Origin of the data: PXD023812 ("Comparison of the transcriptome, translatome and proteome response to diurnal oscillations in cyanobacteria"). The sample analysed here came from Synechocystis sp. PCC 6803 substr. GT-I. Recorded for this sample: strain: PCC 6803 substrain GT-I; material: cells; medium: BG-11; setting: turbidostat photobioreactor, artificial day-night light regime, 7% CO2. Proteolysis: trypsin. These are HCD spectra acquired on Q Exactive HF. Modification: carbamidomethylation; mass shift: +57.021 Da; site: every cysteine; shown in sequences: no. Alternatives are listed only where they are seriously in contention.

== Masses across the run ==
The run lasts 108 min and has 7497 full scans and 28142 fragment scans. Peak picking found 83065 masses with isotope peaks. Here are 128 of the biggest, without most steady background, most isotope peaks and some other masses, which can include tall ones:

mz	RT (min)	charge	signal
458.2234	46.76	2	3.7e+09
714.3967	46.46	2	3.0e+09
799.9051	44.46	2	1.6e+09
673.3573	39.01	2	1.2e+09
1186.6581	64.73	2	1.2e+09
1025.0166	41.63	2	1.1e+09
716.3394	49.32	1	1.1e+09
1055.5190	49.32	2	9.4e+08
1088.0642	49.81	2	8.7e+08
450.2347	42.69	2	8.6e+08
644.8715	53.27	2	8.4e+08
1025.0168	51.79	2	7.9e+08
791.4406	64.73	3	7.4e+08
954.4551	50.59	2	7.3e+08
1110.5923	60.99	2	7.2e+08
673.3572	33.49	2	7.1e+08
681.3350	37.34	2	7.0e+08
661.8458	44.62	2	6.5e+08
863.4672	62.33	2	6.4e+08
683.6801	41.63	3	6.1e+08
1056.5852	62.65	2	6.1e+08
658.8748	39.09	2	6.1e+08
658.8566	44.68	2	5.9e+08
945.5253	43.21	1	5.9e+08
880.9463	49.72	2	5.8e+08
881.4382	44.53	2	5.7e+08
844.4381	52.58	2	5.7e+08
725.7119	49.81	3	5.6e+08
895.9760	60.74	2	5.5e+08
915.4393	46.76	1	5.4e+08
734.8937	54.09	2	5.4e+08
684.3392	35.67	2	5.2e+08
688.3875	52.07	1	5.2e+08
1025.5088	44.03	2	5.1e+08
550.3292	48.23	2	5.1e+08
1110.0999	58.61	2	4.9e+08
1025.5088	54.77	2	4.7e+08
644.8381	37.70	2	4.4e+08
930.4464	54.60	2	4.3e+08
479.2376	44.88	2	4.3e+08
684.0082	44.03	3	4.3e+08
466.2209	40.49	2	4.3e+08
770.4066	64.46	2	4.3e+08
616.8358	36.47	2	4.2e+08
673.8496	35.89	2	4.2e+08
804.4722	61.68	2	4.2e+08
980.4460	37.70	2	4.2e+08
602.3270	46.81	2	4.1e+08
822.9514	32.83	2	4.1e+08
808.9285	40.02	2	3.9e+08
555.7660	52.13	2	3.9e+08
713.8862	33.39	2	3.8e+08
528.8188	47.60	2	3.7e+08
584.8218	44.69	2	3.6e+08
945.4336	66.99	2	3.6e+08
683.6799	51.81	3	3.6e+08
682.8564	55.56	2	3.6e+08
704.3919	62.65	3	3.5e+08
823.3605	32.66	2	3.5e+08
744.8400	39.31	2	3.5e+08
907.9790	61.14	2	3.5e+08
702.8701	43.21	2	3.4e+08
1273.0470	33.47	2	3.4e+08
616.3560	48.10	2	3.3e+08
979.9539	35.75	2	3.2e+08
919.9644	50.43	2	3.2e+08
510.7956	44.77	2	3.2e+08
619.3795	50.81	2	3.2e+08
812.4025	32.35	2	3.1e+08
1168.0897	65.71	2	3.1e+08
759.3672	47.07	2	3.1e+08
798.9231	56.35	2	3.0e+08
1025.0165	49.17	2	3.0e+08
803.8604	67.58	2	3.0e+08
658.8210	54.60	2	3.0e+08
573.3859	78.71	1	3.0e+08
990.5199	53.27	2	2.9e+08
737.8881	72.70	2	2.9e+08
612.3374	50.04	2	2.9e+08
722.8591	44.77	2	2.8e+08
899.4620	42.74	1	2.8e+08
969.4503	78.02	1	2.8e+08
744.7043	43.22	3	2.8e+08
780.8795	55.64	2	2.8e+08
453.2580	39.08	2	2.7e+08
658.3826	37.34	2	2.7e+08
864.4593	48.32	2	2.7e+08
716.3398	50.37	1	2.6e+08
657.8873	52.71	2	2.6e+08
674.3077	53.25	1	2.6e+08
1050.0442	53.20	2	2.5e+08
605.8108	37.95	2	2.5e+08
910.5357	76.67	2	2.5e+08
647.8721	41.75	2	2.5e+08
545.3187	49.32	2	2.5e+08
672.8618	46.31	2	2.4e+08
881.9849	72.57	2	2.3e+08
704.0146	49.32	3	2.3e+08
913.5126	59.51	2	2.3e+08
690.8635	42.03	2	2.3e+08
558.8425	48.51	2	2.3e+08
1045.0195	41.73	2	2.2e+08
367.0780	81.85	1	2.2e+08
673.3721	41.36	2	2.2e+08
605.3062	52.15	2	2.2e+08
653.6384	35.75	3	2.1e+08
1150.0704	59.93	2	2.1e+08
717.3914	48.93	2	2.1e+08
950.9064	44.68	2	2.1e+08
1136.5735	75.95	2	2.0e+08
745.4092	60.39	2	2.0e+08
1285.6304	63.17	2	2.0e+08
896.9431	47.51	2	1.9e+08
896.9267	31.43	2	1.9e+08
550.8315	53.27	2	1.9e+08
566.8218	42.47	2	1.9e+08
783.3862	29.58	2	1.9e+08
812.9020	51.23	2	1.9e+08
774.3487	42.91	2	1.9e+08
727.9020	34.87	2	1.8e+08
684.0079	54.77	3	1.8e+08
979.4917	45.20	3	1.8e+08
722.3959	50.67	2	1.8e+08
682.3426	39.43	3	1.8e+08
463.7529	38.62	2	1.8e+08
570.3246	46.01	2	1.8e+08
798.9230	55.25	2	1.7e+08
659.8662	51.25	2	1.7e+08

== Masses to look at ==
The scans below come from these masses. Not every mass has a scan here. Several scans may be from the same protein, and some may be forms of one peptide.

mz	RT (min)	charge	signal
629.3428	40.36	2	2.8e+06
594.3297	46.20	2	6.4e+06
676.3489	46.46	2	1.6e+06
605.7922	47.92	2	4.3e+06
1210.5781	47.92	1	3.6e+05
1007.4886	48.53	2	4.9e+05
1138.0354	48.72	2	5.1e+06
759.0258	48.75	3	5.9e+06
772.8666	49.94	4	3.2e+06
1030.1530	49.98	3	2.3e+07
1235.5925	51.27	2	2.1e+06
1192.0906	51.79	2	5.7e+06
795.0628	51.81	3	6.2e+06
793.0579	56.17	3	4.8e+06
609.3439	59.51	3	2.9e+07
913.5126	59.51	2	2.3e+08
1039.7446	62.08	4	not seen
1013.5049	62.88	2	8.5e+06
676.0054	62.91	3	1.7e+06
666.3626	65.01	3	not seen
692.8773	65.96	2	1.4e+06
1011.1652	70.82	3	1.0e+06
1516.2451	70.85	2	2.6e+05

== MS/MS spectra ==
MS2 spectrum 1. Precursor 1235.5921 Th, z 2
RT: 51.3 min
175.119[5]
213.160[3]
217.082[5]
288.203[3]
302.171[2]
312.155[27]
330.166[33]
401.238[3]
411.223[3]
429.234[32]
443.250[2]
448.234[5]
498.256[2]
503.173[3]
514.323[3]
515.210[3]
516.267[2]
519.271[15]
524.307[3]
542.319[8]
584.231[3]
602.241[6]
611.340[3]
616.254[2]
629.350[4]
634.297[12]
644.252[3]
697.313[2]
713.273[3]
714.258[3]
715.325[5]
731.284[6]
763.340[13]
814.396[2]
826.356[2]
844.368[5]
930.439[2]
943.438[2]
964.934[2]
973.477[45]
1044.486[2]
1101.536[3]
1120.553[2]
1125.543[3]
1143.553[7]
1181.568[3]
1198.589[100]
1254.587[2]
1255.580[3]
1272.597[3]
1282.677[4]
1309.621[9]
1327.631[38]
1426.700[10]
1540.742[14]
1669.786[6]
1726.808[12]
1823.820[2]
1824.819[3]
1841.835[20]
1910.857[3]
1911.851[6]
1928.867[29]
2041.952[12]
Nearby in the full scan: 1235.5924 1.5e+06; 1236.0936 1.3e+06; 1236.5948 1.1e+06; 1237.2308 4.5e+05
Matches:
1. DTIVLSN[Deamidated]GENVEPQPIEDACLR: 0.99
Protein: Long-chain-fatty-acid CoA ligase (slr1609, P73004)
Assignments:
175.119[5] <y1>
213.160[3] <internal IV>
217.082[5] <b2>
288.203[3] <y2>
302.171[2] <a3>
312.155[27] <b3-H2O>
330.166[33] <b3>
401.238[3] <a4>
411.223[3] <b4-H2O>
429.234[32] <b4>
443.250[2] <unassigned>
448.234[5] <y3>
498.256[2] <unassigned>
503.173[3] <unassigned>
514.323[3] <a5>
515.210[3] <unassigned>
516.267[2] <unassigned>
519.271[15] <y4>
524.307[3] <b5-H2O>
542.319[8] <b5>
584.231[3] <unassigned>
602.241[6] <unassigned>
611.340[3] <b6-H2O>
616.254[2] <unassigned>
629.350[4] <b6>
634.297[12] <y5>
644.252[3] <unassigned>
697.313[2] <unassigned>
713.273[3] <unassigned>
714.258[3] <unassigned>
715.325[5] <unassigned>
731.284[6] <unassigned>
763.340[13] <y6>
814.396[2] <unassigned>
826.356[2] <unassigned>
844.368[5] <unassigned>
930.439[2] <b9>
943.438[2] <unassigned>
964.934[2] <y17++>
973.477[45] <y8>
1044.486[2] <b10>
1101.536[3] <y9>
1120.553[2] <unassigned>
1125.543[3] <b11-H2O>
1143.553[7] <b11>
1181.568[3] <y10-NH3>
1198.589[100] <y10>
1254.587[2] <b12-H2O>
1255.580[3] <b12-NH3>
1272.597[3] <b12>
1282.677[4] <unassigned>
1309.621[9] <y11-H2O>
1327.631[38] <y11>
1426.700[10] <y12>
1540.742[14] <y13>
1669.786[6] <y14>
1726.808[12] <y15>
1823.820[2] <y16-H2O>
1824.819[3] <y16-NH3>
1841.835[20] <y16>
1910.857[3] <y17-H2O>
1911.851[6] <y17-NH3>
1928.867[29] <y17>
2041.952[12] <y18>

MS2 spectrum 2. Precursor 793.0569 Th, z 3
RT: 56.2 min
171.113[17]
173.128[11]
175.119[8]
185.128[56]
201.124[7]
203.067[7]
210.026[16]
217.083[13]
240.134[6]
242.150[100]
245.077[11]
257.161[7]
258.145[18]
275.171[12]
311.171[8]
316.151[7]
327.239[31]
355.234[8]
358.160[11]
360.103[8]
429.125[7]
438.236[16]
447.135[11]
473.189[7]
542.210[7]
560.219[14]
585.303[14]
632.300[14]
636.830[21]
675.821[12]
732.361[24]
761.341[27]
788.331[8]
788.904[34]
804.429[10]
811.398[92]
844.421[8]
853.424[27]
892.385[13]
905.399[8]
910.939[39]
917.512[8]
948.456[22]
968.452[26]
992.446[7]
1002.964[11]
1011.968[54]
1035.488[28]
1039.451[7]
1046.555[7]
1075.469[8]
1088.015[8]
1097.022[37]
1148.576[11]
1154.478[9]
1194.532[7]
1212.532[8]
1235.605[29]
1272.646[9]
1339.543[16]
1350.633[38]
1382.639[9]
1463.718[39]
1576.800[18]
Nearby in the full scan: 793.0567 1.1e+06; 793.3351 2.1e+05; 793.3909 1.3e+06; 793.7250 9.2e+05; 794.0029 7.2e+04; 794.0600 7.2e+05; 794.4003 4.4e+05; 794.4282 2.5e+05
Matches:
1. AIGLSDN[Deamidated]EILDSLSHPEFYQK: 0.99
Protein: DNA-directed RNA polymerase subunit beta (rpoB, P77965)
Assignments:
171.113[17] <internal IG>
173.128[11] <internal LS-CO>
175.119[8] <unassigned>
185.128[56] <b2>
201.124[7] <internal LS>
203.067[7] <internal SD>
210.026[16] <unassigned>
217.083[13] <internal N[Deamidated]E-CO>
240.134[6] <unassigned>
242.150[100] <b3>
245.077[11] <internal N[Deamidated]E>
257.161[7] <y2-H2O>
258.145[18] <y2-NH3>
275.171[12] <y2>
311.171[8] <unassigned>
316.151[7] <internal LSD>
327.239[31] <a4>
355.234[8] <b4>
358.160[11] <internal N[Deamidated]EI>
360.103[8] <internal DN[Deamidated]E>
429.125[7] <unassigned>
438.236[16] <y3>
447.135[11] <internal SDN[Deamidated]E>
473.189[7] <internal DN[Deamidated]EI>
542.210[7] <unassigned>
560.219[14] <unassigned>
585.303[14] <y4>
632.300[14] <unassigned>
636.830[21] <unassigned>
675.821[12] <y11++>
732.361[24] <y12++>
761.341[27] <unassigned>
788.331[8] <unassigned>
788.904[34] <y13++>
804.429[10] <unassigned>
811.398[92] <y6>
844.421[8] <y14-H2O++>
853.424[27] <y14++>
892.385[13] <unassigned>
905.399[8] <unassigned>
910.939[39] <y15++>
917.512[8] <unassigned>
948.456[22] <y7>
968.452[26] <y16++>
992.446[7] <unassigned>
1002.964[11] <y17-H2O++>
1011.968[54] <y17++>
1035.488[28] <y8>
1039.451[7] <unassigned>
1046.555[7] <unassigned>
1075.469[8] <unassigned>
1088.015[8] <y19-H2O++>
1097.022[37] <y19++>
1148.576[11] <y9>
1154.478[9] <unassigned>
1194.532[7] <unassigned>
1212.532[8] <unassigned>
1235.605[29] <y10>
1272.646[9] <unassigned>
1339.543[16] <unassigned>
1350.633[38] <y11>
1382.639[9] <unassigned>
1463.718[39] <y12>
1576.800[18] <y13>

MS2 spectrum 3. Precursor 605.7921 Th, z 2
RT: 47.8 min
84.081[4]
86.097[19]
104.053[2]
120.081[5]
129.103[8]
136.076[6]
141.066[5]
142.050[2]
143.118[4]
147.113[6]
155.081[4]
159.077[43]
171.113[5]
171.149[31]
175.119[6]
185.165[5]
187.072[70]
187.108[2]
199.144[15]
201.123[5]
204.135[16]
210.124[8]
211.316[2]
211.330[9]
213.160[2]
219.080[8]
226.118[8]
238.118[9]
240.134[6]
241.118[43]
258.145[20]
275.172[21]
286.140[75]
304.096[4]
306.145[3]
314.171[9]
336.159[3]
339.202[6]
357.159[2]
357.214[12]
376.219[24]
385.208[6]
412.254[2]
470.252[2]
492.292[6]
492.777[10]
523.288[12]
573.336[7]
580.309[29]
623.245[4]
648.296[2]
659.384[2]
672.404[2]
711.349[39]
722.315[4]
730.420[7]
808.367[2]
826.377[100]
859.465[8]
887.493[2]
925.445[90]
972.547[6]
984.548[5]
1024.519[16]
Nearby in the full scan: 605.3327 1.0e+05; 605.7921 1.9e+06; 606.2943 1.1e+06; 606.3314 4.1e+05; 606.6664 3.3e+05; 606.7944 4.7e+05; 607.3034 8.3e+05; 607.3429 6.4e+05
Matches:
1. N[Deamidated]AVVDMGFTAGK: 0.98
Protein: Orange carotenoid-binding protein (slr1963, P74102)
Assignments:
84.081[4] <imm(K-NH3)>
86.097[19] <unassigned>
104.053[2] <imm(M)>
120.081[5] <imm(F)>
129.103[8] <y1-H2O>
136.076[6] <unassigned>
141.066[5] <unassigned>
142.050[2] <unassigned>
143.118[4] <internal AV-CO>
147.113[6] <y1>
155.081[4] <unassigned>
159.077[43] <a2>
171.113[5] <internal AV>
171.149[31] <internal VV-CO>
175.119[6] <unassigned>
185.165[5] <unassigned>
187.072[70] <b2>
187.108[2] <y2-NH3>
199.144[15] <internal VV>
201.123[5] <unassigned>
204.135[16] <y2>
210.124[8] <unassigned>
211.316[2] <unassigned>
211.330[9] <unassigned>
213.160[2] <unassigned>
219.080[8] <unassigned>
226.118[8] <unassigned>
238.118[9] <unassigned>
240.134[6] <unassigned>
241.118[43] <unassigned>
258.145[20] <a3>
275.172[21] <y3>
286.140[75] <b3>
304.096[4] <internal DMG>
306.145[3] <internal GFT>
314.171[9] <internal VVD>
336.159[3] <unassigned>
339.202[6] <unassigned>
357.159[2] <unassigned>
357.214[12] <a4>
376.219[24] <y4>
385.208[6] <b4>
412.254[2] <unassigned>
470.252[2] <unassigned>
492.292[6] <unassigned>
492.777[10] <unassigned>
523.288[12] <y5>
573.336[7] <unassigned>
580.309[29] <y6>
623.245[4] <unassigned>
648.296[2] <unassigned>
659.384[2] <unassigned>
672.404[2] <unassigned>
711.349[39] <y7>
722.315[4] <unassigned>
730.420[7] <unassigned>
808.367[2] <y8-H2O>
826.377[100] <y8>
859.465[8] <unassigned>
887.493[2] <unassigned>
925.445[90] <y9>
972.547[6] <unassigned>
984.548[5] <unassigned>
1024.519[16] <y10>

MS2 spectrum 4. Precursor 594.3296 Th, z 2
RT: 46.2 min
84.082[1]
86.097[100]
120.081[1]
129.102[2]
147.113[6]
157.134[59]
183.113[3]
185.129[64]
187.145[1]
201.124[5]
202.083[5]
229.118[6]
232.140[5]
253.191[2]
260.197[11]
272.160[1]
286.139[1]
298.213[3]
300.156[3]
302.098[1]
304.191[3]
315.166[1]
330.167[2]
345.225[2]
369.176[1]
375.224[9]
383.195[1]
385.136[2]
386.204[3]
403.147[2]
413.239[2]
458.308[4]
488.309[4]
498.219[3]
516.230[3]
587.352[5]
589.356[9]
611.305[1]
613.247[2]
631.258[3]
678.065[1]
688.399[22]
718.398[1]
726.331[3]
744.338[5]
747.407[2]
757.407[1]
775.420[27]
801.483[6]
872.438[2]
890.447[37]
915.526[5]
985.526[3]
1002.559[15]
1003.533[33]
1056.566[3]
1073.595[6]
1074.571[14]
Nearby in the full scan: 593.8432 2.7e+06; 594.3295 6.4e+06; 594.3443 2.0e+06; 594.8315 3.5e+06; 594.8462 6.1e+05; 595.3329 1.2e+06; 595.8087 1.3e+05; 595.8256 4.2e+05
Matches:
1. LALDGETIDLK: 0.99
Protein: Long-chain-fatty-acid CoA ligase (slr1609, P73004)
Assignments:
84.082[1] <imm(K-NH3)>
86.097[100] <imm(L/I)>
120.081[1] <unassigned>
129.102[2] <y1-H2O>
147.113[6] <y1>
157.134[59] <a2>
183.113[3] <unassigned>
185.129[64] <b2>
187.145[1] <unassigned>
201.124[5] <internal LD-CO>
202.083[5] <unassigned>
229.118[6] <internal LD>
232.140[5] <unassigned>
253.191[2] <unassigned>
260.197[11] <y2>
272.160[1] <unassigned>
286.139[1] <internal LDG>
298.213[3] <b3>
300.156[3] <internal ALD>
302.098[1] <internal DGE>
304.191[3] <unassigned>
315.166[1] <unassigned>
330.167[2] <internal TID>
345.225[2] <unassigned>
369.176[1] <unassigned>
375.224[9] <y3>
383.195[1] <unassigned>
385.136[2] <unassigned>
386.204[3] <unassigned>
403.147[2] <internal DGET>
413.239[2] <b4>
458.308[4] <unassigned>
488.309[4] <y4>
498.219[3] <unassigned>
516.230[3] <unassigned>
587.352[5] <unassigned>
589.356[9] <y5>
611.305[1] <unassigned>
613.247[2] <unassigned>
631.258[3] <unassigned>
678.065[1] <unassigned>
688.399[22] <unassigned>
718.398[1] <y6>
726.331[3] <unassigned>
744.338[5] <unassigned>
747.407[2] <unassigned>
757.407[1] <y7-H2O>
775.420[27] <y7>
801.483[6] <unassigned>
872.438[2] <y8-H2O>
890.447[37] <y8>
915.526[5] <unassigned>
985.526[3] <y9-H2O>
1002.559[15] <unassigned>
1003.533[33] <y9>
1056.566[3] <y10-H2O>
1073.595[6] <unassigned>
1074.571[14] <y10>
Probable co-eluting peptide: IASNITELIGR/2 at m/z 593.84, with y2 232.140, b3 272.160, y3 345.225, b4 386.204, y4 458.308, y5 587.352, y6 688.399, y7 801.483, y8 915.526, y9 1002.559, y10 1073.595

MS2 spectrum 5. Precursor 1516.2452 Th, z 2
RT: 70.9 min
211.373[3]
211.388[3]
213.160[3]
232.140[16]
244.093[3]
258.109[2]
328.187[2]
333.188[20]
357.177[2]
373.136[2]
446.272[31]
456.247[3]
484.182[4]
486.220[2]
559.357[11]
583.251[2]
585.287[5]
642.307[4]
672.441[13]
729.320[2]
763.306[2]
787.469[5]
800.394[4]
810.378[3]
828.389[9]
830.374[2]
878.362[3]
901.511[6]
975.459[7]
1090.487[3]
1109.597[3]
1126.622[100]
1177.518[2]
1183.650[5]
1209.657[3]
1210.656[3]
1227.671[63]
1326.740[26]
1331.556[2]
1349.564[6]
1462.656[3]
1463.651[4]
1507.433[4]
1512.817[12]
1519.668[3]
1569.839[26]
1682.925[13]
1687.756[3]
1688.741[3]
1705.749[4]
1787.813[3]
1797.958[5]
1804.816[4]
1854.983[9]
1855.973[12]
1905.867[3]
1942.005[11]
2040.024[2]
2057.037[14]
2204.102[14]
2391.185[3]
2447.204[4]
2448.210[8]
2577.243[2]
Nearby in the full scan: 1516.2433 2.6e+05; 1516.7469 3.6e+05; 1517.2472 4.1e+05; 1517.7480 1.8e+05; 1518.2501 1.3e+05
Matches:
1. VLDQEGWFDSGDLGWVTPQNDLILTGR: 0.99
Protein: Long-chain-fatty-acid CoA ligase (slr1609, P73004)
Assignments:
211.373[3] <unassigned>
211.388[3] <unassigned>
213.160[3] <b2>
232.140[16] <y2>
244.093[3] <internal DQ>
258.109[2] <internal QE>
328.187[2] <b3>
333.188[20] <y3>
357.177[2] <internal LDQ>
373.136[2] <internal DQE>
446.272[31] <y4>
456.247[3] <b4>
484.182[4] <unassigned>
486.220[2] <internal LDQE>
559.357[11] <y5>
583.251[2] <unassigned>
585.287[5] <b5>
642.307[4] <b6>
672.441[13] <y6>
729.320[2] <unassigned>
763.306[2] <unassigned>
787.469[5] <y7>
800.394[4] <a7>
810.378[3] <b7-H2O>
828.389[9] <b7>
830.374[2] <unassigned>
878.362[3] <unassigned>
901.511[6] <y8>
975.459[7] <b8>
1090.487[3] <b9>
1109.597[3] <y10-NH3>
1126.622[100] <y10>
1177.518[2] <b10>
1183.650[5] <unassigned>
1209.657[3] <y11-H2O>
1210.656[3] <y11-H2O M+1>
1227.671[63] <y11>
1326.740[26] <y12>
1331.556[2] <b12-H2O>
1349.564[6] <b12>
1462.656[3] <b13>
1463.651[4] <b13 M+1>
1507.433[4] <unassigned>
1512.817[12] <y13>
1519.668[3] <b14>
1569.839[26] <y14>
1682.925[13] <y15>
1687.756[3] <unassigned>
1688.741[3] <unassigned>
1705.749[4] <b15>
1787.813[3] <unassigned>
1797.958[5] <y16>
1804.816[4] <b16>
1854.983[9] <y17>
1855.973[12] <y17 M+1>
1905.867[3] <b17>
1942.005[11] <y18>
2040.024[2] <unassigned>
2057.037[14] <y19>
2204.102[14] <y20>
2391.185[3] <unassigned>
2447.204[4] <y22>
2448.210[8] <y22 M+1>
2577.243[2] <unassigned>

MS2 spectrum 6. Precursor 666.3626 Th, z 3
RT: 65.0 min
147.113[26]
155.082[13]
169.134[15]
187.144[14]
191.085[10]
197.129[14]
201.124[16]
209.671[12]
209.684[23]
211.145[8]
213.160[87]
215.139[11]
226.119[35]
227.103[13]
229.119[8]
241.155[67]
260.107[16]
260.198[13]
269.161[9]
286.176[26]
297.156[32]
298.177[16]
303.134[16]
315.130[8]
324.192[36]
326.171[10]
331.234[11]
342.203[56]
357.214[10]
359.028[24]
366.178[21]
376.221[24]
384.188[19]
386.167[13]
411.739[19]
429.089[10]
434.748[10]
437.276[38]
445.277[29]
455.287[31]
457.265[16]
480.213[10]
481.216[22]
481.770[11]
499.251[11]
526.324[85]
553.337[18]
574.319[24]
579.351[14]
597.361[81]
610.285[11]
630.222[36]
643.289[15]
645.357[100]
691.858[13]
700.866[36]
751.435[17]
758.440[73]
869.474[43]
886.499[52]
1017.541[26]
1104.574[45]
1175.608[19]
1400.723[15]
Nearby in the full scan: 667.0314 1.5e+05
Matches:
1. [Delta:H(2)C(2)]-TLTIAAPGAASMQLAENALK: 0.85
Protein: Orange carotenoid-binding protein (slr1963, P74102)
Assignments:
147.113[26] <y1>
155.082[13] <internal PG>
169.134[15] <unassigned>
187.144[14] <internal LT-CO>
191.085[10] <unassigned>
197.129[14] <internal LT-H2O>
201.124[16] <unassigned>
209.671[12] <unassigned>
209.684[23] <unassigned>
211.145[8] <unassigned>
213.160[87] <a2>
215.139[11] <internal LT>
226.119[35] <internal APG>
227.103[13] <unassigned>
229.119[8] <unassigned>
241.155[67] <b2>
260.107[16] <internal MQ>
260.198[13] <y2>
269.161[9] <unassigned>
286.176[26] <internal TIA>
297.156[32] <internal AAPG>
298.177[16] <unassigned>
303.134[16] <unassigned>
315.130[8] <internal AEN>
324.192[36] <b3-H2O>
326.171[10] <unassigned>
331.234[11] <y3>
342.203[56] <b3>
357.214[10] <internal TIAA>
359.028[24] <unassigned>
366.178[21] <unassigned>
376.221[24] <unassigned>
384.188[19] <internal PGAAS>
386.167[13] <internal AENA>
411.739[19] <unassigned>
429.089[10] <unassigned>
434.748[10] <y8-H2O++>
437.276[38] <b4-H2O>
445.277[29] <y4>
455.287[31] <b4>
457.265[16] <unassigned>
480.213[10] <unassigned>
481.216[22] <unassigned>
481.770[11] <unassigned>
499.251[11] <unassigned>
526.324[85] <b5>
553.337[18] <unassigned>
574.319[24] <y5>
579.351[14] <b6-H2O>
597.361[81] <b6>
610.285[11] <unassigned>
630.222[36] <unassigned>
643.289[15] <unassigned>
645.357[100] <y6>
691.858[13] <y14-H2O++>
700.866[36] <y14++>
751.435[17] <b8>
758.440[73] <y7>
869.474[43] <y8-NH3>
886.499[52] <y8>
1017.541[26] <y9>
1104.574[45] <y10>
1175.608[19] <y11>
1400.723[15] <y14>

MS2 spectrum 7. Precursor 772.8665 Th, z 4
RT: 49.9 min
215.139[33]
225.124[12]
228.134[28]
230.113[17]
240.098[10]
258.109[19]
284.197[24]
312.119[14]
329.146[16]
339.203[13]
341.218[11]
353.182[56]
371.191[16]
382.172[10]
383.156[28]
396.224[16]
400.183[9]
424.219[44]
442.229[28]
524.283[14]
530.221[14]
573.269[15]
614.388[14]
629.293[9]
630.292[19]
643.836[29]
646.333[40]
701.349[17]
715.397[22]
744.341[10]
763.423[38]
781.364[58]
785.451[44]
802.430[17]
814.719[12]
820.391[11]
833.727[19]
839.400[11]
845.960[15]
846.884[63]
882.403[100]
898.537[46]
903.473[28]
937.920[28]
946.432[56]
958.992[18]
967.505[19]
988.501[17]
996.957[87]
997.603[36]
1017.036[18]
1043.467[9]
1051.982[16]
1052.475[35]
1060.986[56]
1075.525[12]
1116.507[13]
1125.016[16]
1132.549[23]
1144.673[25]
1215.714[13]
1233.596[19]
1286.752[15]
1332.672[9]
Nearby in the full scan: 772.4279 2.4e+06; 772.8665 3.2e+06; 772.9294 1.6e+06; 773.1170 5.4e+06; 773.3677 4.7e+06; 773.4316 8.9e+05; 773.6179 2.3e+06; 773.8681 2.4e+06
Matches:
1. EIQAMGPLQQTQAMCDLANRADTPLCR: 0.99
Protein: Orange carotenoid-binding protein (slr1963, P74102)
Assignments:
215.139[33] <a2>
225.124[12] <b2-H2O>
228.134[28] <unassigned>
230.113[17] <internal QT>
240.098[10] <unassigned>
258.109[19] <unassigned>
284.197[24] <unassigned>
312.119[14] <unassigned>
329.146[16] <unassigned>
339.203[13] <internal PLQ>
341.218[11] <unassigned>
353.182[56] <b3-H2O>
371.191[16] <b3>
382.172[10] <unassigned>
383.156[28] <unassigned>
396.224[16] <internal GPLQ>
400.183[9] <unassigned>
424.219[44] <b4-H2O>
442.229[28] <b4>
524.283[14] <unassigned>
530.221[14] <unassigned>
573.269[15] <b5>
614.388[14] <unassigned>
629.293[9] <unassigned>
630.292[19] <b6>
643.836[29] <y11++>
646.333[40] <y5>
701.349[17] <y12++>
715.397[22] <unassigned>
744.341[10] <y6-NH3>
763.423[38] <unassigned>
781.364[58] <y13++>
785.451[44] <unassigned>
802.430[17] <unassigned>
814.719[12] <unassigned>
820.391[11] <y21+++>
833.727[19] <unassigned>
839.400[11] <y22+++>
845.960[15] <unassigned>
846.884[63] <y14++>
882.403[100] <y15++>
898.537[46] <unassigned>
903.473[28] <unassigned>
937.920[28] <y16-NH3++>
946.432[56] <y16++>
958.992[18] <unassigned>
967.505[19] <unassigned>
988.501[17] <y8>
996.957[87] <y17++>
997.603[36] <unassigned>
1017.036[18] <unassigned>
1043.467[9] <unassigned>
1051.982[16] <y18-H2O++>
1052.475[35] <y18-NH3++>
1060.986[56] <y18++>
1075.525[12] <unassigned>
1116.507[13] <y19-NH3++>
1125.016[16] <y19++>
1132.549[23] <unassigned>
1144.673[25] <unassigned>
1215.714[13] <unassigned>
1233.596[19] <unassigned>
1286.752[15] <unassigned>
1332.672[9] <unassigned>
Probable co-eluting peptide: NILSLSQGGIVTGSGESPSAELAK/3 at m/z 772.41, with b2 228.134, b3 341.218, y7 715.397, y8 802.430, y11 1075.525, y12 1132.549, y13 1233.596, y14 1332.672

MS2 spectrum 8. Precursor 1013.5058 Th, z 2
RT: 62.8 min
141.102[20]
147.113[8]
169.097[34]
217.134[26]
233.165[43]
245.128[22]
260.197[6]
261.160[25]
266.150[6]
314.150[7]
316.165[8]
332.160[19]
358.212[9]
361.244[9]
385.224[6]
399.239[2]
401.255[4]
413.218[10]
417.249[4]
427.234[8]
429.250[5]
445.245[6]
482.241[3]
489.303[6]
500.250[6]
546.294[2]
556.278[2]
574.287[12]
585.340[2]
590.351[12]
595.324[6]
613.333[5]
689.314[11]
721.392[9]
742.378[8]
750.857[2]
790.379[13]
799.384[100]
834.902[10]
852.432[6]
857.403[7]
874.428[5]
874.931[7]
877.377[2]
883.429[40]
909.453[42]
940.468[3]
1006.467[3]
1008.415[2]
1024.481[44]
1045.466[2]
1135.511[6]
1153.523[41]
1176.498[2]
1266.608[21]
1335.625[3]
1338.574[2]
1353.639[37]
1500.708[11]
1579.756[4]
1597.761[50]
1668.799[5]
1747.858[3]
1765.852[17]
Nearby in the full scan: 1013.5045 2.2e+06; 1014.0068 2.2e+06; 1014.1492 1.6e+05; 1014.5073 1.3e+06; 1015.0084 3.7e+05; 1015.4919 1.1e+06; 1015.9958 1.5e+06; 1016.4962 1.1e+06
Matches:
1. FIPAPFSLEN[Deamidated]GMMTQTLK: 0.99
Protein: Long-chain-fatty-acid CoA ligase (slr1609, P73004)
Assignments:
141.102[20] <internal PA-CO>
147.113[8] <y1>
169.097[34] <internal PA>
217.134[26] <internal PF-CO>
233.165[43] <a2>
245.128[22] <internal PF>
260.197[6] <y2>
261.160[25] <b2>
266.150[6] <internal PAP>
314.150[7] <internal PFS-H2O>
316.165[8] <internal APF>
332.160[19] <internal PFS>
358.212[9] <b3>
361.244[9] <y3>
385.224[6] <unassigned>
399.239[2] <unassigned>
401.255[4] <a4>
413.218[10] <internal PAPF>
417.249[4] <unassigned>
427.234[8] <unassigned>
429.250[5] <b4>
445.245[6] <internal PFSL>
482.241[3] <unassigned>
489.303[6] <y4>
500.250[6] <internal PAPFS>
546.294[2] <unassigned>
556.278[2] <unassigned>
574.287[12] <internal PFSLE>
585.340[2] <unassigned>
590.351[12] <y5>
595.324[6] <unassigned>
613.333[5] <internal PAPFSL>
689.314[11] <internal PFSLEN[Deamidated]>
721.392[9] <y6>
742.378[8] <unassigned>
750.857[2] <y13++>
790.379[13] <y14-H2O++>
799.384[100] <y14++>
834.902[10] <y15++>
852.432[6] <y7>
857.403[7] <unassigned>
874.428[5] <y16-H2O++>
874.931[7] <y16-H2O++ M+1>
877.377[2] <unassigned>
883.429[40] <y16++>
909.453[42] <y8>
940.468[3] <unassigned>
1006.467[3] <y9-H2O>
1008.415[2] <unassigned>
1024.481[44] <y9>
1045.466[2] <unassigned>
1135.511[6] <y10-H2O>
1153.523[41] <y10>
1176.498[2] <unassigned>
1266.608[21] <y11>
1335.625[3] <y12-H2O>
1338.574[2] <unassigned>
1353.639[37] <y12>
1500.708[11] <y13>
1579.756[4] <y14-H2O>
1597.761[50] <y14>
1668.799[5] <y15>
1747.858[3] <unassigned>
1765.852[17] <y16>

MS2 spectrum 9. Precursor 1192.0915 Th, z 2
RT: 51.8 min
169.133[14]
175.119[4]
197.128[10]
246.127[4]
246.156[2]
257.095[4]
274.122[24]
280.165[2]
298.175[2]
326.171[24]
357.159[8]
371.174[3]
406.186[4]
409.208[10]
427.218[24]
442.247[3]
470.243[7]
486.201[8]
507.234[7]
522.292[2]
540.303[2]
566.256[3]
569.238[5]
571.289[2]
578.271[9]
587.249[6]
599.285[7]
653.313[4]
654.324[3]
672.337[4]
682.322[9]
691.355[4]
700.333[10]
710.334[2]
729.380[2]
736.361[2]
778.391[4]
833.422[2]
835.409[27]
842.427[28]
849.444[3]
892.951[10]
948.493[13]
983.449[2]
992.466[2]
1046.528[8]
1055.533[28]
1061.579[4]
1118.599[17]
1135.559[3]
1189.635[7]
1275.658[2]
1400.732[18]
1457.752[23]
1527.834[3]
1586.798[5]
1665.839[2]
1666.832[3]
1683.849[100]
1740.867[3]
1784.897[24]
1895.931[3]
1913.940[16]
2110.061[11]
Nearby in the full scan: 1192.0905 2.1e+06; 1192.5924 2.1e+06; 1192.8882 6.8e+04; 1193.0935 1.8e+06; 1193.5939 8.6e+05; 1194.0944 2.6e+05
Matches:
1. ICPVETPEGPNAGLIGSLATCAR: 0.99
Protein: DNA-directed RNA polymerase subunit beta (rpoB, P77965)
Assignments:
169.133[14] <internal PV-CO>
175.119[4] <y1>
197.128[10] <internal PV>
246.127[4] <a2>
246.156[2] <y2>
257.095[4] <unassigned>
274.122[24] <b2>
280.165[2] <unassigned>
298.175[2] <unassigned>
326.171[24] <internal PVE>
357.159[8] <internal CPV>
371.174[3] <b3>
406.186[4] <y3>
409.208[10] <unassigned>
427.218[24] <internal PVET>
442.247[3] <a4>
470.243[7] <b4>
486.201[8] <internal CPVE>
507.234[7] <y4>
522.292[2] <unassigned>
540.303[2] <unassigned>
566.256[3] <internal PEGPNA>
569.238[5] <unassigned>
571.289[2] <a5>
578.271[9] <y5>
587.249[6] <unassigned>
599.285[7] <b5>
653.313[4] <internal PVETPE>
654.324[3] <unassigned>
672.337[4] <a6>
682.322[9] <b6-H2O>
691.355[4] <y6>
700.333[10] <b6>
710.334[2] <unassigned>
729.380[2] <y15++>
736.361[2] <unassigned>
778.391[4] <y7>
833.422[2] <y17-H2O++>
835.409[27] <y8>
842.427[28] <y17++>
849.444[3] <unassigned>
892.951[10] <y18++>
948.493[13] <y9>
983.449[2] <b9>
992.466[2] <unassigned>
1046.528[8] <y21-H2O++>
1055.533[28] <y21++>
1061.579[4] <y10>
1118.599[17] <y11>
1135.559[3] <unassigned>
1189.635[7] <y12>
1275.658[2] <unassigned>
1400.732[18] <y14>
1457.752[23] <y15>
1527.834[3] <unassigned>
1586.798[5] <y16>
1665.839[2] <y17-H2O>
1666.832[3] <y17-NH3>
1683.849[100] <y17>
1740.867[3] <unassigned>
1784.897[24] <y18>
1895.931[3] <y19-H2O>
1913.940[16] <y19>
2110.061[11] <y21>

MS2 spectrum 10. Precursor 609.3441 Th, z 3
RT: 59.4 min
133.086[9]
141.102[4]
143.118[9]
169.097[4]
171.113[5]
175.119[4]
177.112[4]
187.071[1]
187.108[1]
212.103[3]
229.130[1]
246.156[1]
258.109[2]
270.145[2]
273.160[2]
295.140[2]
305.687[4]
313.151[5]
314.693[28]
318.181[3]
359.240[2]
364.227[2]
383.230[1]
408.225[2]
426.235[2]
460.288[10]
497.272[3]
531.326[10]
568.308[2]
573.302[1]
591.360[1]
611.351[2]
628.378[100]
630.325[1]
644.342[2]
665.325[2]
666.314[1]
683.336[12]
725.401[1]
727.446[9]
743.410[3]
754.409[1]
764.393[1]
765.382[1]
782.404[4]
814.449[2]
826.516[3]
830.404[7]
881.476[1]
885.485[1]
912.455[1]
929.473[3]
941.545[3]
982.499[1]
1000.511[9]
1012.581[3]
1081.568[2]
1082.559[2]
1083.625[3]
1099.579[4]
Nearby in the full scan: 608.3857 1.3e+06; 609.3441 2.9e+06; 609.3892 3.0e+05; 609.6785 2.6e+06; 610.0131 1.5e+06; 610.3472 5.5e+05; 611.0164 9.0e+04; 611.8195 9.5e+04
Matches:
1. GIFPNTLAADVVPATIAR: 0.99
Protein: Orange carotenoid-binding protein (slr1963, P74102)
Assignments:
133.086[9] <unassigned>
141.102[4] <internal PA-CO>
143.118[9] <a2>
169.097[4] <internal PA>
171.113[5] <b2>
175.119[4] <y1>
177.112[4] <unassigned>
187.071[1] <internal AD>
187.108[1] <unassigned>
212.103[3] <internal PN>
229.130[1] <y2-NH3>
246.156[1] <y2>
258.109[2] <internal AAD>
270.145[2] <internal PAT>
273.160[2] <unassigned>
295.140[2] <internal PNT-H2O>
305.687[4] <y6-H2O++>
313.151[5] <internal PNT>
314.693[28] <y6++>
318.181[3] <b3>
359.240[2] <y3>
364.227[2] <y7++>
383.230[1] <internal PATI>
408.225[2] <unassigned>
426.235[2] <internal PNTL>
460.288[10] <y4>
497.272[3] <internal PNTLA>
531.326[10] <y5>
568.308[2] <internal PNTLAA>
573.302[1] <unassigned>
591.360[1] <unassigned>
611.351[2] <y6-NH3>
628.378[100] <y6>
630.325[1] <b6>
644.342[2] <unassigned>
665.325[2] <unassigned>
666.314[1] <unassigned>
683.336[12] <unassigned>
725.401[1] <b7-H2O>
727.446[9] <y7>
743.410[3] <b7>
754.409[1] <unassigned>
764.393[1] <unassigned>
765.382[1] <unassigned>
782.404[4] <unassigned>
814.449[2] <b8>
826.516[3] <y8>
830.404[7] <unassigned>
881.476[1] <unassigned>
885.485[1] <b9>
912.455[1] <unassigned>
929.473[3] <unassigned>
941.545[3] <y9>
982.499[1] <b10-H2O>
1000.511[9] <b10>
1012.581[3] <y10>
1081.568[2] <b11-H2O>
1082.559[2] <b11-NH3>
1083.625[3] <y11>
1099.579[4] <b11>

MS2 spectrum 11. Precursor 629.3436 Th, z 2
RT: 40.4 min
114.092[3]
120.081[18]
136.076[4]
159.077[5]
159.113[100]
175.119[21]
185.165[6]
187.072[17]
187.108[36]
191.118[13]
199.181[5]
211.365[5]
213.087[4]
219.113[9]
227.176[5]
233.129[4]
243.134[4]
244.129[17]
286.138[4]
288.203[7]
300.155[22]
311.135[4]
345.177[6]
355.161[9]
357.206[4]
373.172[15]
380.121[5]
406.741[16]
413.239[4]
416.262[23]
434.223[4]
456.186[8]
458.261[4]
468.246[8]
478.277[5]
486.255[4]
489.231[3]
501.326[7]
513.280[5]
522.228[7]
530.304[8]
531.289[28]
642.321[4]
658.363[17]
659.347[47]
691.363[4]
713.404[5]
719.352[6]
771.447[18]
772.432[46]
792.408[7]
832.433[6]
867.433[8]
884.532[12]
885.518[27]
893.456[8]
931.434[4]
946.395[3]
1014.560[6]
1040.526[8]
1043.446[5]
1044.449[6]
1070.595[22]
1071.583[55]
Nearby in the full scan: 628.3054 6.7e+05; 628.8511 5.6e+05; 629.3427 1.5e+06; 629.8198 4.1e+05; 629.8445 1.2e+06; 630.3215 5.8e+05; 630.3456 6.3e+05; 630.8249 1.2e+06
Matches:
1. SVGELLQN[Deamidated]QIR: 0.85
2. SVGELLQ[Deamidated]NQIR: 0.15
The site of the modification is ambiguous.
Protein: DNA-directed RNA polymerase subunit beta (rpoB, P77965)
Assignments for the first candidate:
114.092[3] <unassigned>
120.081[18] <unassigned>
136.076[4] <unassigned>
159.077[5] <internal GE-CO>
159.113[100] <a2>
175.119[21] <y1>
185.165[6] <unassigned>
187.072[17] <internal GE>
187.108[36] <b2>
191.118[13] <unassigned>
199.181[5] <internal LL-CO>
211.365[5] <unassigned>
213.087[4] <unassigned>
219.113[9] <unassigned>
227.176[5] <internal LL>
233.129[4] <unassigned>
243.134[4] <internal EL>
244.129[17] <b3>
286.138[4] <internal VGE>
288.203[7] <y2>
300.155[22] <internal GEL>
311.135[4] <unassigned>
345.177[6] <a4>
355.161[9] <b4-H2O>
357.206[4] <unassigned>
373.172[15] <b4>
380.121[5] <unassigned>
406.741[16] <unassigned>
413.239[4] <internal GELL>
416.262[23] <y3>
434.223[4] <unassigned>
456.186[8] <unassigned>
458.261[4] <a5>
468.246[8] <b5-H2O>
478.277[5] <unassigned>
486.255[4] <b5>
489.231[3] <unassigned>
501.326[7] <unassigned>
513.280[5] <y4-H2O>
522.228[7] <unassigned>
530.304[8] <unassigned>
531.289[28] <y4>
642.321[4] <y5-NH3>
658.363[17] <unassigned>
659.347[47] <y5>
691.363[4] <unassigned>
713.404[5] <unassigned>
719.352[6] <unassigned>
771.447[18] <unassigned>
772.432[46] <y6>
792.408[7] <unassigned>
832.433[6] <unassigned>
867.433[8] <unassigned>
884.532[12] <unassigned>
885.518[27] <y7>
893.456[8] <unassigned>
931.434[4] <unassigned>
946.395[3] <unassigned>
1014.560[6] <y8>
1040.526[8] <unassigned>
1043.446[5] <unassigned>
1044.449[6] <unassigned>
1070.595[22] <unassigned>
1071.583[55] <y9>

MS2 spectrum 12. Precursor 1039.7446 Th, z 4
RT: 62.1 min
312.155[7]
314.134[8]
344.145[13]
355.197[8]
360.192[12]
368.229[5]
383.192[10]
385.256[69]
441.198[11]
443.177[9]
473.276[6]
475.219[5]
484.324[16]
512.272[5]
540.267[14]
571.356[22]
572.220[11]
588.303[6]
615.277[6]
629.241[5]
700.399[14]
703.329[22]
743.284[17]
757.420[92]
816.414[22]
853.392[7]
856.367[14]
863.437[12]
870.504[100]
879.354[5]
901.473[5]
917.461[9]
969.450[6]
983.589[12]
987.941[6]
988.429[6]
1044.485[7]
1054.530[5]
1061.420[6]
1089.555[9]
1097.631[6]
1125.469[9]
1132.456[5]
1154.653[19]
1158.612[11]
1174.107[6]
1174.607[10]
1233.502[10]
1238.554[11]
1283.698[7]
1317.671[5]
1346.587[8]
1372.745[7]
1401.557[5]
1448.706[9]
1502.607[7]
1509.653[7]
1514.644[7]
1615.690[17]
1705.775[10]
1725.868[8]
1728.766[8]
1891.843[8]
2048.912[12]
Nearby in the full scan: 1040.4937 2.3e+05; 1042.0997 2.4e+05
Matches:
1. DLDPVYLTADEEDDMRVAPGDIPTDEEGNIIGESVPIR: 0.90
Protein: DNA-directed RNA polymerase subunit beta (rpoB, P77965)
Assignments:
312.155[7] <internal DPV>
314.134[8] <internal PTD>
344.145[13] <b3>
355.197[8] <unassigned>
360.192[12] <internal PVY>
368.229[5] <y3-NH3>
383.192[10] <internal PGDI>
385.256[69] <y3>
441.198[11] <b4>
443.177[9] <internal PTDE>
473.276[6] <internal PVYL>
475.219[5] <internal DPVY>
484.324[16] <y4>
512.272[5] <a5>
540.267[14] <b5>
571.356[22] <y5>
572.220[11] <internal PTDEE>
588.303[6] <unassigned>
615.277[6] <unassigned>
629.241[5] <internal PTDEEG>
700.399[14] <y6>
703.329[22] <b6>
743.284[17] <unassigned>
757.420[92] <y7>
816.414[22] <b7>
853.392[7] <unassigned>
856.367[14] <unassigned>
863.437[12] <y16++>
870.504[100] <y8>
879.354[5] <unassigned>
901.473[5] <unassigned>
917.461[9] <b8>
969.450[6] <unassigned>
983.589[12] <y9>
987.941[6] <unassigned>
988.429[6] <unassigned>
1044.485[7] <unassigned>
1054.530[5] <y20++>
1061.420[6] <unassigned>
1089.555[9] <unassigned>
1097.631[6] <y10>
1125.469[9] <unassigned>
1132.456[5] <unassigned>
1154.653[19] <y11>
1158.612[11] <unassigned>
1174.107[6] <unassigned>
1174.607[10] <unassigned>
1233.502[10] <unassigned>
1238.554[11] <unassigned>
1283.698[7] <y12>
1317.671[5] <unassigned>
1346.587[8] <unassigned>
1372.745[7] <unassigned>
1401.557[5] <unassigned>
1448.706[9] <unassigned>
1502.607[7] <unassigned>
1509.653[7] <unassigned>
1514.644[7] <unassigned>
1615.690[17] <unassigned>
1705.775[10] <unassigned>
1725.868[8] <y16>
1728.766[8] <unassigned>
1891.843[8] <unassigned>
2048.912[12] <b18>

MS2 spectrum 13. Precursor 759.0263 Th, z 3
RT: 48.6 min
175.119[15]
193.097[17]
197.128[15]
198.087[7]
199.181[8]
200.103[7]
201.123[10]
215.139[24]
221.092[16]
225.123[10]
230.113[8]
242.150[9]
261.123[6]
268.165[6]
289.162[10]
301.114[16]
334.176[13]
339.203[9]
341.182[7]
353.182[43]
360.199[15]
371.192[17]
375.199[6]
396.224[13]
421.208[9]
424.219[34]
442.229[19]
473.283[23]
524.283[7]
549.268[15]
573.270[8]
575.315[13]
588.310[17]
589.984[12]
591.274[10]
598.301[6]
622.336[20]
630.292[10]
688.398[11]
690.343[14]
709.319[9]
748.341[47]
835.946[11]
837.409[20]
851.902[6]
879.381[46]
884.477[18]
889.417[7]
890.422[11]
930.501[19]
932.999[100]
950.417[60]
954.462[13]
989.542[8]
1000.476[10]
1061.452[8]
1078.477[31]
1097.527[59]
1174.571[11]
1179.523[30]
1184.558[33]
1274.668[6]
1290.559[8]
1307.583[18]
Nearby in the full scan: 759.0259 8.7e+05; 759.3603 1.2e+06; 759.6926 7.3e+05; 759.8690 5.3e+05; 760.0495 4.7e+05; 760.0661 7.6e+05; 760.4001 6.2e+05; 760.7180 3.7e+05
Relative to scan 7, the neutral mass is about 813.38 Da lighter. Recurring here: scan 7's b3, b4, b5 and b6. Shifted by that mass: scan 7's y8 to 175.119 (y1 here).
Matches:
1. EIQAMGPLQQTQAMCDLANR: 0.99
Protein: Orange carotenoid-binding protein (slr1963, P74102)
Assignments:
175.119[15] <y1>
193.097[17] <unassigned>
197.128[15] <unassigned>
198.087[7] <unassigned>
199.181[8] <unassigned>
200.103[7] <internal QA>
201.123[10] <unassigned>
215.139[24] <a2>
221.092[16] <unassigned>
225.123[10] <b2-H2O>
230.113[8] <internal QT>
242.150[9] <internal IQ>
261.123[6] <unassigned>
268.165[6] <internal GPL>
289.162[10] <y2>
301.114[16] <unassigned>
334.176[13] <unassigned>
339.203[9] <internal PLQ>
341.182[7] <unassigned>
353.182[43] <b3-H2O>
360.199[15] <y3>
371.192[17] <b3>
375.199[6] <unassigned>
396.224[13] <internal GPLQ>
421.208[9] <unassigned>
424.219[34] <b4-H2O>
442.229[19] <b4>
473.283[23] <y4>
524.283[7] <unassigned>
549.268[15] <unassigned>
573.270[8] <b5>
575.315[13] <unassigned>
588.310[17] <y5>
589.984[12] <unassigned>
591.274[10] <unassigned>
598.301[6] <unassigned>
622.336[20] <unassigned>
630.292[10] <b6>
688.398[11] <unassigned>
690.343[14] <unassigned>
709.319[9] <y12-H2O++>
748.341[47] <y6>
835.946[11] <unassigned>
837.409[20] <unassigned>
851.902[6] <y15++>
879.381[46] <y7>
884.477[18] <unassigned>
889.417[7] <unassigned>
890.422[11] <unassigned>
930.501[19] <unassigned>
932.999[100] <unassigned>
950.417[60] <y8>
954.462[13] <unassigned>
989.542[8] <unassigned>
1000.476[10] <unassigned>
1061.452[8] <y9-NH3>
1078.477[31] <y9>
1097.527[59] <unassigned>
1174.571[11] <unassigned>
1179.523[30] <y10>
1184.558[33] <unassigned>
1274.668[6] <unassigned>
1290.559[8] <y11-NH3>
1307.583[18] <y11>
Probable co-eluting peptide: GYISPYFVTDAER/2 at m/z 759.37, with b2 221.092, b3 334.176, y3 375.199, b4 421.208, y5 591.274, y6 690.343, y7 837.409, y8 1000.476, y9 1097.527, y10 1184.558

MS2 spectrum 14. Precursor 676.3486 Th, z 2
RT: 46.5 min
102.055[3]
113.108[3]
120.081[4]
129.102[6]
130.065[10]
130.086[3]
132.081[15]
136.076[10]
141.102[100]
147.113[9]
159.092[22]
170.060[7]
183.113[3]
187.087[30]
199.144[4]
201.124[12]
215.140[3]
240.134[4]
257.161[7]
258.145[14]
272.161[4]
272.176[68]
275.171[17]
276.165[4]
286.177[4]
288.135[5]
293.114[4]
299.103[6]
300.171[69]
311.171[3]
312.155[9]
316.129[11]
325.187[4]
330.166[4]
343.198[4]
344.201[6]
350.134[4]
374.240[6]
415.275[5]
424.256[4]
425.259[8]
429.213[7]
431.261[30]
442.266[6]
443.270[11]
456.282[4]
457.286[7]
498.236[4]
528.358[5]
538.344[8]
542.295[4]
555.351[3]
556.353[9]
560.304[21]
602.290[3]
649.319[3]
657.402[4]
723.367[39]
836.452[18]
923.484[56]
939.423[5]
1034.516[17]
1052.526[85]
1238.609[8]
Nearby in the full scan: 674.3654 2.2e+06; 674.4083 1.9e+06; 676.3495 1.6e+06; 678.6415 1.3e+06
Matches:
1. LWESLYEGVQK: 0.99
Protein: Long-chain-fatty-acid CoA ligase (slr1609, P73004)
Assignments:
102.055[3] <imm(E)>
113.108[3] <unassigned>
120.081[4] <unassigned>
129.102[6] <y1-H2O>
130.065[10] <unassigned>
130.086[3] <y1-NH3>
132.081[15] <unassigned>
136.076[10] <imm(Y)>
141.102[100] <unassigned>
147.113[9] <y1>
159.092[22] <imm(W)>
170.060[7] <unassigned>
183.113[3] <internal SL-H2O>
187.087[30] <unassigned>
199.144[4] <unassigned>
201.124[12] <internal SL>
215.140[3] <unassigned>
240.134[4] <unassigned>
257.161[7] <y2-H2O>
258.145[14] <y2-NH3>
272.161[4] <unassigned>
272.176[68] <a2>
275.171[17] <y2>
276.165[4] <unassigned>
286.177[4] <unassigned>
288.135[5] <internal WE-CO>
293.114[4] <internal YE>
299.103[6] <unassigned>
300.171[69] <b2>
311.171[3] <unassigned>
312.155[9] <internal ESL-H2O>
316.129[11] <internal WE>
325.187[4] <unassigned>
330.166[4] <internal ESL>
343.198[4] <unassigned>
344.201[6] <unassigned>
350.134[4] <internal YEG>
374.240[6] <y3>
415.275[5] <unassigned>
424.256[4] <unassigned>
425.259[8] <unassigned>
429.213[7] <b3>
431.261[30] <y4>
442.266[6] <unassigned>
443.270[11] <unassigned>
456.282[4] <unassigned>
457.286[7] <unassigned>
498.236[4] <b4-H2O>
528.358[5] <unassigned>
538.344[8] <unassigned>
542.295[4] <y5-H2O>
555.351[3] <unassigned>
556.353[9] <unassigned>
560.304[21] <y5>
602.290[3] <unassigned>
649.319[3] <unassigned>
657.402[4] <unassigned>
723.367[39] <y6>
836.452[18] <y7>
923.484[56] <y8>
939.423[5] <unassigned>
1034.516[17] <y9-H2O>
1052.526[85] <y9>
1238.609[8] <y10>

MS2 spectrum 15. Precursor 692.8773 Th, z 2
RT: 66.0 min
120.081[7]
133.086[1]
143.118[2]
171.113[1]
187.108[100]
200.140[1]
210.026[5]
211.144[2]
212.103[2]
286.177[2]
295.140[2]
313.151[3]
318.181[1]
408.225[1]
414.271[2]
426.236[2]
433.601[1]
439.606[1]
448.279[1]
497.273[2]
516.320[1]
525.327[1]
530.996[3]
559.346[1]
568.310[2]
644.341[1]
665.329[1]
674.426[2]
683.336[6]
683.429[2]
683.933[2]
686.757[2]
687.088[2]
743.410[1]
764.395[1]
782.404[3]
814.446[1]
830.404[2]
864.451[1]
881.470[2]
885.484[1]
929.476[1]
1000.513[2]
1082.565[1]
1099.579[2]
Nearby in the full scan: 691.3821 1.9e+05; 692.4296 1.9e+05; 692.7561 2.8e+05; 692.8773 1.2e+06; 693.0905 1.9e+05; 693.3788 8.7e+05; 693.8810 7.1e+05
Compared with scan 10, this peptide measures about 441.27 Da lighter. Shared peaks include scan 10's b2, b3, b7, b8, b9, b10 and b11. Shifted by that mass: that scan's y6 to 187.108 (y2 here), y7 to 286.177 (y3 here).
Matches:
1. GIFPNTLAADVVPA: 0.99
Protein: Orange carotenoid-binding protein (slr1963, P74102)
Assignments:
120.081[7] <imm(F)>
133.086[1] <unassigned>
143.118[2] <a2>
171.113[1] <b2>
187.108[100] <y2>
200.140[1] <unassigned>
210.026[5] <unassigned>
211.144[2] <unassigned>
212.103[2] <internal PN>
286.177[2] <y3>
295.140[2] <internal PNT-H2O>
313.151[3] <internal PNT>
318.181[1] <b3>
408.225[1] <unassigned>
414.271[2] <unassigned>
426.236[2] <internal PNTL>
433.601[1] <unassigned>
439.606[1] <unassigned>
448.279[1] <unassigned>
497.273[2] <internal PNTLA>
516.320[1] <unassigned>
525.327[1] <unassigned>
530.996[3] <unassigned>
559.346[1] <unassigned>
568.310[2] <internal PNTLAA>
644.341[1] <unassigned>
665.329[1] <unassigned>
674.426[2] <unassigned>
683.336[6] <unassigned>
683.429[2] <unassigned>
683.933[2] <unassigned>
686.757[2] <unassigned>
687.088[2] <unassigned>
743.410[1] <b7>
764.395[1] <unassigned>
782.404[3] <unassigned>
814.446[1] <b8>
830.404[2] <unassigned>
864.451[1] <unassigned>
881.470[2] <unassigned>
885.484[1] <b9>
929.476[1] <unassigned>
1000.513[2] <b10>
1082.565[1] <unassigned>
1099.579[2] <b11>

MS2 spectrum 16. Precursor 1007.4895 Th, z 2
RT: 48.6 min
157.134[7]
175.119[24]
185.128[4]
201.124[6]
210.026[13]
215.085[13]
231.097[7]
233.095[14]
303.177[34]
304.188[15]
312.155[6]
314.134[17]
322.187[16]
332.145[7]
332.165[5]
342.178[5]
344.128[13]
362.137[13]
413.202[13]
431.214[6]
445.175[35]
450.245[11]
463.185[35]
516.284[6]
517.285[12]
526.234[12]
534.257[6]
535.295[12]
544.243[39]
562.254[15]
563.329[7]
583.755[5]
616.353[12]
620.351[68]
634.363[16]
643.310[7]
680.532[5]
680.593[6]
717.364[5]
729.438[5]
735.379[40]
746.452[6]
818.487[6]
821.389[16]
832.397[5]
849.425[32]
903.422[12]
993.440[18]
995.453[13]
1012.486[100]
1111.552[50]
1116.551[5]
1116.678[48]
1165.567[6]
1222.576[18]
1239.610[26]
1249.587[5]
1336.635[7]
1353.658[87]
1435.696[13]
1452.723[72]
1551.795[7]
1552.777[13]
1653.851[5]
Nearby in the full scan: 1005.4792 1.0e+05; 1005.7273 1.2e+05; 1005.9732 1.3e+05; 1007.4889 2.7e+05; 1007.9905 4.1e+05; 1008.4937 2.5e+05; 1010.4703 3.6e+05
Matches:
1. MTETVVNQVYNN[Deamidated]GLQFR: 0.99
Protein: Sll1775 protein (sll1775, P73619)
Assignments:
157.134[7] <unassigned>
175.119[24] <y1>
185.128[4] <unassigned>
201.124[6] <internal TV>
210.026[13] <unassigned>
215.085[13] <b2-H2O>
231.097[7] <internal TE>
233.095[14] <b2>
303.177[34] <unassigned>
304.188[15] <unassigned>
312.155[6] <unassigned>
314.134[17] <internal TET-H2O>
322.187[16] <y2>
332.145[7] <internal TET>
332.165[5] <unassigned>
342.178[5] <internal VNQ>
344.128[13] <b3-H2O>
362.137[13] <b3>
413.202[13] <unassigned>
431.214[6] <internal TETV>
445.175[35] <b4-H2O>
450.245[11] <y3>
463.185[35] <b4>
516.284[6] <unassigned>
517.285[12] <unassigned>
526.234[12] <unassigned>
534.257[6] <a5>
535.295[12] <unassigned>
544.243[39] <b5-H2O>
562.254[15] <b5>
563.329[7] <y4>
583.755[5] <unassigned>
616.353[12] <unassigned>
620.351[68] <y5>
634.363[16] <unassigned>
643.310[7] <b6-H2O>
680.532[5] <unassigned>
680.593[6] <unassigned>
717.364[5] <unassigned>
729.438[5] <unassigned>
735.379[40] <y6>
746.452[6] <unassigned>
818.487[6] <unassigned>
821.389[16] <unassigned>
832.397[5] <y7-NH3>
849.425[32] <y7>
903.422[12] <b8>
993.440[18] <unassigned>
995.453[13] <y8-NH3>
1012.486[100] <y8>
1111.552[50] <y9>
1116.551[5] <unassigned>
1116.678[48] <unassigned>
1165.567[6] <unassigned>
1222.576[18] <y10-NH3>
1239.610[26] <y10>
1249.587[5] <unassigned>
1336.635[7] <y11-NH3>
1353.658[87] <y11>
1435.696[13] <y12-NH3>
1452.723[72] <y12>
1551.795[7] <y13>
1552.777[13] <unassigned>
1653.851[5] <unassigned>

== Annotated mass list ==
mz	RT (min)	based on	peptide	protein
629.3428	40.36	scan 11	SVGELLQN[Deamidated]QIR (site uncertain)	rpoB
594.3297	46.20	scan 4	LALDGETIDLK	Long-chain-fatty-acid CoA ligase (P73004)
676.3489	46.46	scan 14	LWESLYEGVQK	Long-chain-fatty-acid CoA ligase (P73004)
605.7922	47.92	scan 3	N[Deamidated]AVVDMGFTAGK	slr1963
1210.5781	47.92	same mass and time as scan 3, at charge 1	N[Deamidated]AVVDMGFTAGK	slr1963
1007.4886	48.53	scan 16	MTETVVNQVYNN[Deamidated]GLQFR	Sll1775 protein (P73619)
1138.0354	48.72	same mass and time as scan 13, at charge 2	EIQAMGPLQQTQAMCDLANR	slr1963
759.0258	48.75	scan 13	EIQAMGPLQQTQAMCDLANR	slr1963
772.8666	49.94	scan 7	EIQAMGPLQQTQAMCDLANRADTPLCR	slr1963
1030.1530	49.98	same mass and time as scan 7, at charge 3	EIQAMGPLQQTQAMCDLANRADTPLCR	slr1963
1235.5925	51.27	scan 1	DTIVLSN[Deamidated]GENVEPQPIEDACLR	Long-chain-fatty-acid CoA ligase (P73004)
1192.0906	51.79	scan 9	ICPVETPEGPNAGLIGSLATCAR	rpoB
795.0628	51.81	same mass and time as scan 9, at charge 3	ICPVETPEGPNAGLIGSLATCAR	rpoB
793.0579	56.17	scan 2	AIGLSDN[Deamidated]EILDSLSHPEFYQK	rpoB
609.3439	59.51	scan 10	GIFPNTLAADVVPATIAR	slr1963
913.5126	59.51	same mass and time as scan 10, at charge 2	GIFPNTLAADVVPATIAR	slr1963
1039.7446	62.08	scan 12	DLDPVYLTADEEDDMRVAPGDIPTDEEGNIIGESVPIR	rpoB
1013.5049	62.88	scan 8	FIPAPFSLEN[Deamidated]GMMTQTLK	Long-chain-fatty-acid CoA ligase (P73004)
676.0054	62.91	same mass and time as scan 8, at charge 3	FIPAPFSLEN[Deamidated]GMMTQTLK	Long-chain-fatty-acid CoA ligase (P73004)
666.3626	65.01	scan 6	[Delta:H(2)C(2)]-TLTIAAPGAASMQLAENALK	slr1963
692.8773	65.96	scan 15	GIFPNTLAADVVPA	slr1963
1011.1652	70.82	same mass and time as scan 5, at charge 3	VLDQEGWFDSGDLGWVTPQNDLILTGR	Long-chain-fatty-acid CoA ligase (P73004)
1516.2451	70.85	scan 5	VLDQEGWFDSGDLGWVTPQNDLILTGR	Long-chain-fatty-acid CoA ligase (P73004)

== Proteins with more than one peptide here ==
- Scans 1, 4, 5, 8 and 14: 5 peptides of Long-chain-fatty-acid CoA ligase (slr1609, P73004). These scans cover residues 187-197, 333-343, 521-547, 550-571 and 661-678 of its 696 residues.
- Scans 2, 9, 11 and 12: 4 peptides of DNA-directed RNA polymerase subunit beta (rpoB, P77965). These scans cover residues 183-203, 309-319, 412-434 and 456-493 of its 1102 residues.
- Scans 3, 6, 7, 10, 13 and 15: 6 peptides of Orange carotenoid-binding protein (slr1963, P74102). These scans cover residues 10-27, 50-96 and 156-167 of its 317 residues.